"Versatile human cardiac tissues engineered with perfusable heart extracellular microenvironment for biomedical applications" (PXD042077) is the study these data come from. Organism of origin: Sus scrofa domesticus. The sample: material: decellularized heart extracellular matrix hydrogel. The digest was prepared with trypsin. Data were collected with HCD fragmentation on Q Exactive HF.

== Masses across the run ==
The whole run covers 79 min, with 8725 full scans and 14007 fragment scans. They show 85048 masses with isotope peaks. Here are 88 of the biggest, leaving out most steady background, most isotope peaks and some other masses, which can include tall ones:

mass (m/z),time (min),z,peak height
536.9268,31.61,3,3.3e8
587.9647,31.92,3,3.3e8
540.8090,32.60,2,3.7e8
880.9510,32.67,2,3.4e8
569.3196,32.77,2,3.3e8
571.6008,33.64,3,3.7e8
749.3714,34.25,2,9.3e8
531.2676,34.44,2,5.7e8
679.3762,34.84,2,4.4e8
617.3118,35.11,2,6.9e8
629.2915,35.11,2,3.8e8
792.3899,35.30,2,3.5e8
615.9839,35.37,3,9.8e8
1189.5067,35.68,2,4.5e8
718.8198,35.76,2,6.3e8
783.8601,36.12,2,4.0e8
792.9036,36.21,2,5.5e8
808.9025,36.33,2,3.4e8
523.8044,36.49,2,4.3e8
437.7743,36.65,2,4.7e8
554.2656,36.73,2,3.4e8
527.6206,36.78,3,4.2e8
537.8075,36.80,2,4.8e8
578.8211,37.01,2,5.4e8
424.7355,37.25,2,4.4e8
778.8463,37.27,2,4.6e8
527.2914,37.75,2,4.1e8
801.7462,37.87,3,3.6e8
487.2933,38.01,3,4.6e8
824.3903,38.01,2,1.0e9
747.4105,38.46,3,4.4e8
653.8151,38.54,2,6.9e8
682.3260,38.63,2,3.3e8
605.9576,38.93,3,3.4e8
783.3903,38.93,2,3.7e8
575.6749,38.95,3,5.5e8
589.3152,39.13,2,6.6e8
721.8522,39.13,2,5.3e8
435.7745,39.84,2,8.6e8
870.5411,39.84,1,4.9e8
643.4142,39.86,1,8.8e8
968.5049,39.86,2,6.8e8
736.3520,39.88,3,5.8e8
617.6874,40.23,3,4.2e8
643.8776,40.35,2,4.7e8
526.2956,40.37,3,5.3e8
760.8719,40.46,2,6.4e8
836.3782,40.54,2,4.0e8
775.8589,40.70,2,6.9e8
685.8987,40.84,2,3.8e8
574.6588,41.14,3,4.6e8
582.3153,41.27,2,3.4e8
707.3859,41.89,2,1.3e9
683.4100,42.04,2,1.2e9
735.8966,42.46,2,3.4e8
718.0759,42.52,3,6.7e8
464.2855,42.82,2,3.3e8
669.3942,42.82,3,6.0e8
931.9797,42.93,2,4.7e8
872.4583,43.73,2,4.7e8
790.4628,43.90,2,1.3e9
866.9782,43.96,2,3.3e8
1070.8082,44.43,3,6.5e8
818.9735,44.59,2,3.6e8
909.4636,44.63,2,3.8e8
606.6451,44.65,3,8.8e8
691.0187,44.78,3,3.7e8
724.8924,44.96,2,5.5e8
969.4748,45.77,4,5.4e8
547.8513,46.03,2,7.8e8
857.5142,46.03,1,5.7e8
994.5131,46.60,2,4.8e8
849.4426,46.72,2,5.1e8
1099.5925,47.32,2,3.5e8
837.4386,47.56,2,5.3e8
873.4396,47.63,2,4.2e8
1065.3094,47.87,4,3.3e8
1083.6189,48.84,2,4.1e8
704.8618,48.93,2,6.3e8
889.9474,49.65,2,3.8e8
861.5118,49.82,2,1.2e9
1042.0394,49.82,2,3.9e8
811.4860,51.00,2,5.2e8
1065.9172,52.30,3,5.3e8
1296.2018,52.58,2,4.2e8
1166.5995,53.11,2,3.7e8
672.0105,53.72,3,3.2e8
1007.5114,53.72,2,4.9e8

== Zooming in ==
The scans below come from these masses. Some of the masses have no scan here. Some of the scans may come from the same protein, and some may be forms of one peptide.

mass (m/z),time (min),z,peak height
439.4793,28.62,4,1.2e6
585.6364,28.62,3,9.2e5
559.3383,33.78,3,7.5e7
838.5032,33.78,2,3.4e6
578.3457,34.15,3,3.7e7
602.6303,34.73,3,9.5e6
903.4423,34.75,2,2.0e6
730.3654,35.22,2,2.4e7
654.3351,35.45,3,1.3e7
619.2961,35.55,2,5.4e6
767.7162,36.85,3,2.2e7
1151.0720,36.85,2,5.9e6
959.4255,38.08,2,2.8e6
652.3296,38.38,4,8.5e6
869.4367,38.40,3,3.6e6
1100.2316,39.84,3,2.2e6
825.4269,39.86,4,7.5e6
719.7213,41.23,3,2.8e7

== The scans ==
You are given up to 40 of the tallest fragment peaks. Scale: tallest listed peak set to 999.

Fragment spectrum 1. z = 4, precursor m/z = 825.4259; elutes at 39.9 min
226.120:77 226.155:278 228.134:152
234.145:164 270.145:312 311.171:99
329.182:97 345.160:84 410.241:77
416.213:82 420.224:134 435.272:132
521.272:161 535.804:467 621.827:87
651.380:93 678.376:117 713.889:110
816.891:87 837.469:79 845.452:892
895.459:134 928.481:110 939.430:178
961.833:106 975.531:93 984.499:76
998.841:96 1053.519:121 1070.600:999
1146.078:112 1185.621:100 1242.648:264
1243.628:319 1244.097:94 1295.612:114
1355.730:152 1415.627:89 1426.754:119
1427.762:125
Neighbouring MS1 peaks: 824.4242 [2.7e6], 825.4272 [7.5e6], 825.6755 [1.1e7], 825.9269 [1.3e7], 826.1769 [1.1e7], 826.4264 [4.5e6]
Peak assignments:
* 226.12 = internal PQ
* 226.16 = internal PK
* 228.13 = internal VQ
* 234.15 = y2
* 270.15 = b3-H2O
* 311.17 = internal VQT-H2O
* 329.18 = internal VQT
* 345.16 = internal C(+57.02)LA
* 416.21 = b4
* 420.22 = y3
* 521.27 = y4
* 535.80 = y9^2
* 621.83 = y11^2
* 651.38 = internal PKPQVT
* 678.38 = y12^2
* 713.89 = y13^2
* 845.45 = y7
* 961.83 = y26^3
* 1070.60 = y9
* 1146.08 = y20^2
* 1185.62 = y10
* 1242.65 = y11
* 1355.73 = y12
Peptide candidates:
1. TSVQTVVVGHSVEFEC(+57.02)LALGDPKPQVTWSK [highly likely, 90%]
From: Basement membrane-specific heparan sulfate proteoglycan core protein (A0A481BCW8)

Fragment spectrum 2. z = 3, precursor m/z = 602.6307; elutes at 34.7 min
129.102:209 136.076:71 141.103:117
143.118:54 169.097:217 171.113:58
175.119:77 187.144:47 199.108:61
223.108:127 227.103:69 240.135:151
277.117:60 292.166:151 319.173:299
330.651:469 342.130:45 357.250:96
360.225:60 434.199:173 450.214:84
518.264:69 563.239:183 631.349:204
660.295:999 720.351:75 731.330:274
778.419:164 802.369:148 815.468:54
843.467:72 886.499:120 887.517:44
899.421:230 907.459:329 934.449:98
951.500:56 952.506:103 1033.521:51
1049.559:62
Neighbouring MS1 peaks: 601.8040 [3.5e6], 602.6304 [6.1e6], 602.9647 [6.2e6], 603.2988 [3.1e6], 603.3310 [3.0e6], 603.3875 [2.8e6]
Peak assignments:
* 141.10 = internal PA-CO
* 169.10 = internal PA
* 175.12 = y1
* 199.11 = internal EP-CO
* 227.10 = internal EP
* 240.14 = b2-H2O
* 277.12 = internal FE
* 319.17 = y3
* 330.65 = y6^2
* 342.13 = internal PED
* 434.20 = y4
* 450.21 = y9^2
* 518.26 = b4
* 563.24 = y5
* 631.35 = b5
* 660.30 = y6
* 731.33 = y7
* 778.42 = b6
* 802.37 = y8
* 843.47 = b7-CH4SO
* 899.42 = y9
* 907.46 = b7
Peptide candidates:
1. KEM(+15.99)LLFEPAAPEDSGR [almost certain, 99%]
From: Basement membrane-specific heparan sulfate proteoglycan core protein (A0A481BCW8)

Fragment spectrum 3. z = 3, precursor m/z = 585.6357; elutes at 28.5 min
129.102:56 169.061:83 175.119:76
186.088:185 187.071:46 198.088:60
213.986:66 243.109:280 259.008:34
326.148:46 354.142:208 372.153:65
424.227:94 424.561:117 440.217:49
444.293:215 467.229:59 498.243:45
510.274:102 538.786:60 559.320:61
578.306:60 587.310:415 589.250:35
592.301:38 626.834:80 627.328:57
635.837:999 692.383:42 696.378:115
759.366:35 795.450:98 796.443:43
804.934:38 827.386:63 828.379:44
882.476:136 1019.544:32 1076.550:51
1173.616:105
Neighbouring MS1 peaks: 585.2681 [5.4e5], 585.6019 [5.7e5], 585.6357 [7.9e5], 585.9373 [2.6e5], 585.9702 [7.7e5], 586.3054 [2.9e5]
Peak assignments:
* 169.06 = b2-H2O
* 175.12 = y1
* 186.09 = internal GQ
* 187.07 = b2
* 243.11 = internal GGQ
* 354.14 = b4-H2O
* 372.15 = b4
* 444.29 = y4
* 467.23 = b5-H2O
* 510.27 = y9^2
* 538.79 = y10^2
* 559.32 = y5
* 578.31 = y11-H2O^2
* 587.31 = y11^2
* 626.83 = y12-H2O^2
* 627.33 = y12-NH3^2
* 635.84 = y12^2
* 692.38 = y13^2
* 696.38 = y6
* 795.45 = y7
* 882.48 = y8
* 1019.54 = y9
* 1076.55 = y10
* 1173.62 = y11
Peptide candidates:
1. EGGQLPPGHSVHDGVLR [almost certain, 99%]
From: Basement membrane-specific heparan sulfate proteoglycan core protein (A0A481BCW8)

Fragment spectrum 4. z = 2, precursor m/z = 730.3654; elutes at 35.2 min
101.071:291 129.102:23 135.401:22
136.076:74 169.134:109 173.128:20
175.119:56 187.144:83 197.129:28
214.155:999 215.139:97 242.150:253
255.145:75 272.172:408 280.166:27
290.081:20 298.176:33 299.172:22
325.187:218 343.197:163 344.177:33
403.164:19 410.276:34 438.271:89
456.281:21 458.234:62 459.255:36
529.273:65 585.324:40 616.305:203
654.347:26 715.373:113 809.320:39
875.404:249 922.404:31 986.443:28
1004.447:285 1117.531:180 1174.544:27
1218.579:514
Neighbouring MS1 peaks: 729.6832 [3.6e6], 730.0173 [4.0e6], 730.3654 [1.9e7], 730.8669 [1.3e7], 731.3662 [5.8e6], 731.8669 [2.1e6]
Peak assignments:
* 101.07 = a1
* 175.12 = y1
* 187.14 = internal IT-CO
* 197.13 = internal IT-H2O
* 214.16 = a2
* 215.14 = internal IT
* 242.15 = b2
* 255.15 = y2-NH3
* 272.17 = y2
* 290.08 = internal EC(+57.02)
* 325.19 = b3-H2O
* 343.20 = b3
* 403.16 = internal LEC(+57.02)
* 438.27 = b4-H2O
* 456.28 = b4
* 458.23 = y4
* 529.27 = y5
* 585.32 = b5
* 616.31 = y6
* 715.37 = y7
* 875.40 = y8
* 986.44 = y9-H2O
* 1004.45 = y9
* 1117.53 = y10
* 1218.58 = y11
Peptide candidates:
1. (+57.02)-AITLEC(+57.02)VSAGEPR [more likely than not, 70%]
From: Basement membrane-specific heparan sulfate proteoglycan core protein (A0A481BCW8), if the peptide is right

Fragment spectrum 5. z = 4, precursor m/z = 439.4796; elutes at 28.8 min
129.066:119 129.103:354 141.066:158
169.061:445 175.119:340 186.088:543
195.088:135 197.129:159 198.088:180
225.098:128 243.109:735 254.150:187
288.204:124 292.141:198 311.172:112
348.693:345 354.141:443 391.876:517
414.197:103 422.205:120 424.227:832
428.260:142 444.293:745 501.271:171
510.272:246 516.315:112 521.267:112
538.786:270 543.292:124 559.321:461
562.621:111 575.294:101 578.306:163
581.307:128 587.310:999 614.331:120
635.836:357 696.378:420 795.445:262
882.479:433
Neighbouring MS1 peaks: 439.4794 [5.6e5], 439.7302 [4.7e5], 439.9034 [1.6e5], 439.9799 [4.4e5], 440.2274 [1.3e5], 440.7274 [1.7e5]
The same neutral mass as scan 3, in a different charge state and at about the same time. Shared peaks include that scan's y5, y6, y7, y8, y9^2, y10^2, y11^2 and y12^2.
Peak assignments:
* 169.06 = b2-H2O
* 175.12 = y1
* 186.09 = internal GQ
* 195.09 = internal GH
* 225.10 = internal HS
* 243.11 = internal GGQ
* 288.20 = y2
* 292.14 = internal PGH
* 348.69 = y6^2
* 354.14 = b4-H2O
* 391.88 = y11^3
* 424.23 = y12^3
* 444.29 = y4
* 501.27 = y9-H2O^2
* 510.27 = y9^2
* 538.79 = y10^2
* 559.32 = y5
* 575.29 = internal PPGHSV
* 578.31 = y11-H2O^2
* 587.31 = y11^2
* 635.84 = y12^2
* 696.38 = y6
* 795.45 = y7
* 882.48 = y8
Peptide candidates:
1. EGGQLPPGHSVHDGVLR [almost certain, 99%]
From: Basement membrane-specific heparan sulfate proteoglycan core protein (A0A481BCW8)

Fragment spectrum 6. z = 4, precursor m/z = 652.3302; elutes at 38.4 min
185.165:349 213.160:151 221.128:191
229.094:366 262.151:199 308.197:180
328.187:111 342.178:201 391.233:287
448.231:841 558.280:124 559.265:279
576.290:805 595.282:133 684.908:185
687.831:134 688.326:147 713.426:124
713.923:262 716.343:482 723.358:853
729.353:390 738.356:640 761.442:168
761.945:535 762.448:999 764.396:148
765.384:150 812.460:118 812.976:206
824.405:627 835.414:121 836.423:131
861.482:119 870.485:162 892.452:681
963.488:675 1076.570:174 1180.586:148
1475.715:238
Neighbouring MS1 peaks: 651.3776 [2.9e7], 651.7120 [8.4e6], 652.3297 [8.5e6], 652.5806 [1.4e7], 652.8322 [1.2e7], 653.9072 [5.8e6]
Peak assignments:
* 262.15 = y2
* 308.20 = internal PPL
* 448.23 = y3
* 558.28 = y4-H2O
* 559.27 = y4-NH3
* 576.29 = y4
* 595.28 = b6
* 687.83 = b13^2
* 723.36 = y5
* 729.35 = b14-H2O^2
* 738.36 = b14^2
* 824.41 = y6
* 835.41 = b16^2
* 836.42 = b8
* 1180.59 = b11
* 1475.72 = b14
Peptide candidates:
1. AGETVHLQC(+57.02)LAHGTPPLTFQWSR [almost certain, 99%]
From: Basement membrane-specific heparan sulfate proteoglycan core protein (A0A481BCW8)

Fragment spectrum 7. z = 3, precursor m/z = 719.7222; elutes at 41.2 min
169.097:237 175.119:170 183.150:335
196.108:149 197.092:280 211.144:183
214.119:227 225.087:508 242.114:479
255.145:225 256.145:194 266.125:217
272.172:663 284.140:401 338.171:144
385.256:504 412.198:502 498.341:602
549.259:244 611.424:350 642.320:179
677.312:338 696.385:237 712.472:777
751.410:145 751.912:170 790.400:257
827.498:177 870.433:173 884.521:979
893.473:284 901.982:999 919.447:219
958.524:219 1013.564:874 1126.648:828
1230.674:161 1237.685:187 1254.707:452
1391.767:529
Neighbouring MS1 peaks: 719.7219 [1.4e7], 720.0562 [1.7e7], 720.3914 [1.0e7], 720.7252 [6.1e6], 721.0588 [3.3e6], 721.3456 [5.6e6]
Peak assignments:
* 175.12 = y1
* 183.15 = internal PL-CO
* 211.14 = internal PL
* 214.12 = a2
* 242.11 = b2
* 255.15 = y2-NH3
* 256.15 = internal PW-CO
* 266.13 = internal QH
* 272.17 = y2
* 284.14 = internal PW
* 385.26 = y3
* 412.20 = internal PWQ
* 498.34 = y4
* 549.26 = internal PWQH
* 611.42 = y5
* 677.31 = internal PWQHQ
* 696.39 = y12^2
* 712.47 = y6
* 751.41 = y13-H2O^2
* 751.91 = y13-H2O^2+i
* 790.40 = internal PWQHQL
* 827.50 = y7
* 884.52 = y8
* 893.47 = y15-NH3^2
* 901.98 = y15^2
* 958.52 = y16^2
* 1013.56 = y9
* 1126.65 = y10
* 1237.69 = y11-NH3
* 1254.71 = y11
* 1391.77 = y12
Peptide candidates:
1. (+57.02)-SPLPWQHQLEGDTLIIPR [less likely, 30%]
From: Basement membrane-specific heparan sulfate proteoglycan core protein (A0A481BCW8), if the peptide is right

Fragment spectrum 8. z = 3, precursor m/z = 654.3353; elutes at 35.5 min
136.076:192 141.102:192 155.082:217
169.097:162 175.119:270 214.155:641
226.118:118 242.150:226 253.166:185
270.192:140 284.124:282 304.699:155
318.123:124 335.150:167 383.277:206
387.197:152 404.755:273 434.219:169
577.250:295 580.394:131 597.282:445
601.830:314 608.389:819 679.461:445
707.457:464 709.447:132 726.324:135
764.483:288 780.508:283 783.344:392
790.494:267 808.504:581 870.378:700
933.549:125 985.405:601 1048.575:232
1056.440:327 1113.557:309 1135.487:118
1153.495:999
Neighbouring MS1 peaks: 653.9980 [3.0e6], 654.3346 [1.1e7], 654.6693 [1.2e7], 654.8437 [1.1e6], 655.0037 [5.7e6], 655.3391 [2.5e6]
Peak assignments:
* 136.08 = Imm-Y
* 141.10 = internal PA-CO
* 169.10 = internal PA
* 175.12 = y1
* 226.12 = internal PQ
* 253.17 = b2-NH3
* 270.19 = b2
* 284.12 = internal PAD
* 304.70 = b5^2
* 318.12 = y2-NH3
* 335.15 = y2
* 383.28 = b3
* 404.76 = b7^2
* 434.22 = y3
* 577.25 = y10^2
* 580.39 = a5
* 597.28 = y4
* 608.39 = b5
* 679.46 = a6
* 707.46 = b6
* 726.32 = y5
* 780.51 = a7
* 783.34 = y6
* 790.49 = b7-H2O
* 808.50 = b7
* 870.38 = y7
* 985.41 = y8
* 1056.44 = y9
* 1135.49 = y10-H2O
* 1153.50 = y10
Peptide candidates:
1. LRLPQVTPADSGEYVC(+57.02)R [almost certain, 99%]
From: Basement membrane-specific heparan sulfate proteoglycan core protein (A0A481BCW8)

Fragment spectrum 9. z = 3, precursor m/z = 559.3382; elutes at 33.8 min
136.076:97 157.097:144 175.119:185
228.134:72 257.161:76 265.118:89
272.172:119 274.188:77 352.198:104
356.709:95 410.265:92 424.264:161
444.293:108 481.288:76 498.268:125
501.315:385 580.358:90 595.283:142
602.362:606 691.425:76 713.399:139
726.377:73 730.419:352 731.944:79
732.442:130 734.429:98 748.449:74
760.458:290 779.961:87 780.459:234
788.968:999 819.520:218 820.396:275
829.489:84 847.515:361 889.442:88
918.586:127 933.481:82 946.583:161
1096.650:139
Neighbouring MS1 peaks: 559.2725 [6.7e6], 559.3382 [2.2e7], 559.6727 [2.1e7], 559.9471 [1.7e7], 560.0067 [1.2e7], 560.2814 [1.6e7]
Peak assignments:
* 157.10 = b2
* 175.12 = y1
* 228.13 = internal VQ
* 257.16 = y2-NH3
* 274.19 = y2
* 356.71 = y7-H2O^2
* 424.26 = internal GPLR
* 444.29 = y4
* 501.32 = y5
* 580.36 = b6
* 602.36 = y6
* 713.40 = y7-NH3
* 730.42 = y7
* 731.94 = y14^2
* 732.44 = y14^2+i
* 734.43 = b8
* 760.46 = y15^2
* 779.96 = y16-H2O^2
* 780.46 = y16-NH3^2
* 788.97 = y16^2
* 819.52 = a9
* 829.49 = y8
* 847.52 = b9
* 918.59 = a10
* 946.58 = b10
* 1096.65 = y11
Peptide candidates:
1. VGGPLRPGIVQTGGIVR [almost certain, 99%]
From: Basement membrane-specific heparan sulfate proteoglycan core protein (A0A481BCW8)

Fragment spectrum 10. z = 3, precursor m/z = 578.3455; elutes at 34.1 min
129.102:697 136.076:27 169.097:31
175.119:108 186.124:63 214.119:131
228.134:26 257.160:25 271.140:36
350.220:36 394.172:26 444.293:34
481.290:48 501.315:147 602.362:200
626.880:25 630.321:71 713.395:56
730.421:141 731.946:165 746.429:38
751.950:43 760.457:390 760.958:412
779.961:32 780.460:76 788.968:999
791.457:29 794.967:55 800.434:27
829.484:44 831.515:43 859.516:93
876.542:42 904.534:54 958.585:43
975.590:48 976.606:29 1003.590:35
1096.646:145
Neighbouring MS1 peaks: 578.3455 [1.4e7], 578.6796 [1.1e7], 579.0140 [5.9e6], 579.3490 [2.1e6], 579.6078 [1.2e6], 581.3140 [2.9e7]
Compared with scan 9, the neutral mass is about 57.02 Da heavier. Recurring here: scan 9's y5, y6, y7, y8, y11, y14^2, y15^2 and y16^2. Moved by the same mass: that scan's b2 to 214.12, b8 to 791.46, b9 to 904.53.
Peak assignments:
* 129.10 = a1
* 175.12 = y1
* 186.12 = a2
* 214.12 = b2
* 228.13 = internal VQ
* 257.16 = y2-NH3
* 271.14 = b3
* 444.29 = y4
* 501.32 = y5
* 602.36 = y6
* 626.88 = y12^2
* 713.40 = y7-NH3
* 730.42 = y7
* 731.95 = y14^2
* 751.95 = y15-NH3^2
* 760.46 = y15^2
* 760.96 = y15^2+i
* 779.96 = b16^2
* 780.46 = y16-NH3^2
* 788.97 = y16^2
* 791.46 = b8
* 829.48 = y8
* 876.54 = a9
* 904.53 = b9
* 1096.65 = y11
Peptide candidates:
1. (+57.02)-VGGPLRPGIVQTGGIVR [more likely than not, 80%]
From: Basement membrane-specific heparan sulfate proteoglycan core protein (A0A481BCW8), if the peptide is right

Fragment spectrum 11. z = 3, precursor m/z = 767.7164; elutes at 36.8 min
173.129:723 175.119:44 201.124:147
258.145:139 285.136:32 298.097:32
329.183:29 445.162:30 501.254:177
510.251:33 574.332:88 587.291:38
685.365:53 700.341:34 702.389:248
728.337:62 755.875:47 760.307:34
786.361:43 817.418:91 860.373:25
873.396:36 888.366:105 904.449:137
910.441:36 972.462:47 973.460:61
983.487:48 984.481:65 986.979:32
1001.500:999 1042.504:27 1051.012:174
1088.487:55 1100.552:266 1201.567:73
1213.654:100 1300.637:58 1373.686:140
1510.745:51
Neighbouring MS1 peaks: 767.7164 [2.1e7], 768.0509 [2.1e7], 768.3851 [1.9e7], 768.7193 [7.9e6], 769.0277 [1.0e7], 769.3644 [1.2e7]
Peak assignments:
* 173.13 = a2
* 175.12 = y1
* 201.12 = b2
* 258.15 = b3
* 285.14 = internal FH
* 298.10 = internal HC(+57.02)
* 329.18 = b4
* 501.25 = y9^2
* 510.25 = internal HC(+57.02)IV
* 574.33 = y5
* 685.37 = y6-NH3
* 702.39 = y6
* 755.88 = y13^2
* 817.42 = y7
* 904.45 = y8
* 910.44 = b9-H2O
* 983.49 = y9-H2O
* 984.48 = y9-NH3
* 986.98 = y17^2
* 1001.50 = y9
* 1042.50 = y19-NH3^2
* 1051.01 = y19^2
* 1088.49 = b10
* 1201.57 = b11
* 1213.65 = y11
* 1300.64 = b12
* 1373.69 = y12
* 1510.75 = y13
Peptide candidates:
1. SIGASVEFHC(+57.02)IVPSDQGTQLR [almost certain, 99%]
From: Basement membrane-specific heparan sulfate proteoglycan core protein (A0A481BCW8)

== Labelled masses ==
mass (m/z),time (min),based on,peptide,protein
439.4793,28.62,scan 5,EGGQLPPGHSVHDGVLR,Basement membrane-specific heparan sulfate proteoglycan core protein (A0A481BCW8)
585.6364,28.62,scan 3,EGGQLPPGHSVHDGVLR,Basement membrane-specific heparan sulfate proteoglycan core protein (A0A481BCW8)
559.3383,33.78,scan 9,VGGPLRPGIVQTGGIVR,Basement membrane-specific heparan sulfate proteoglycan core protein (A0A481BCW8)
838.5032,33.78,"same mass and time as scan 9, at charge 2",VGGPLRPGIVQTGGIVR,Basement membrane-specific heparan sulfate proteoglycan core protein (A0A481BCW8)
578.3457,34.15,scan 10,(+57.02)-VGGPLRPGIVQTGGIVR (uncertain),"Basement membrane-specific heparan sulfate proteoglycan core protein (A0A481BCW8), if the peptide is right"
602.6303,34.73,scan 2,KEM(+15.99)LLFEPAAPEDSGR,Basement membrane-specific heparan sulfate proteoglycan core protein (A0A481BCW8)
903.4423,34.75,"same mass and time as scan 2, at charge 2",KEM(+15.99)LLFEPAAPEDSGR,Basement membrane-specific heparan sulfate proteoglycan core protein (A0A481BCW8)
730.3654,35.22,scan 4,(+57.02)-AITLEC(+57.02)VSAGEPR (uncertain),"Basement membrane-specific heparan sulfate proteoglycan core protein (A0A481BCW8), if the peptide is right"
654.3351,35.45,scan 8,LRLPQVTPADSGEYVC(+57.02)R,Basement membrane-specific heparan sulfate proteoglycan core protein (A0A481BCW8)
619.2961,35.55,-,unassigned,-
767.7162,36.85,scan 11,SIGASVEFHC(+57.02)IVPSDQGTQLR,Basement membrane-specific heparan sulfate proteoglycan core protein (A0A481BCW8)
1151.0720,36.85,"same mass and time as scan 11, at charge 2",SIGASVEFHC(+57.02)IVPSDQGTQLR,Basement membrane-specific heparan sulfate proteoglycan core protein (A0A481BCW8)
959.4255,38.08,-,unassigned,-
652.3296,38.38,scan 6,AGETVHLQC(+57.02)LAHGTPPLTFQWSR,Basement membrane-specific heparan sulfate proteoglycan core protein (A0A481BCW8)
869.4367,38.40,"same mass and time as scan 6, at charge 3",AGETVHLQC(+57.02)LAHGTPPLTFQWSR,Basement membrane-specific heparan sulfate proteoglycan core protein (A0A481BCW8)
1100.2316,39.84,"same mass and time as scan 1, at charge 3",TSVQTVVVGHSVEFEC(+57.02)LALGDPKPQVTWSK,Basement membrane-specific heparan sulfate proteoglycan core protein (A0A481BCW8)
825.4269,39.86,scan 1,TSVQTVVVGHSVEFEC(+57.02)LALGDPKPQVTWSK,Basement membrane-specific heparan sulfate proteoglycan core protein (A0A481BCW8)
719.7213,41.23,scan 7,(+57.02)-SPLPWQHQLEGDTLIIPR (only a guess),"Basement membrane-specific heparan sulfate proteoglycan core protein (A0A481BCW8), if the peptide is right"

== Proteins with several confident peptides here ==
- Scans 1, 2, 3, 5, 6, 8, 9 and 11: 7 peptides of Basement membrane-specific heparan sulfate proteoglycan core protein (A0A481BCW8). These scans cover residues 2501-2517, 3324-3346, 3359-3374, 3424-3444, 3448-3464 and 3507-3553 of its 4403 residues. Scans 4, 7 and 10 may belong here too.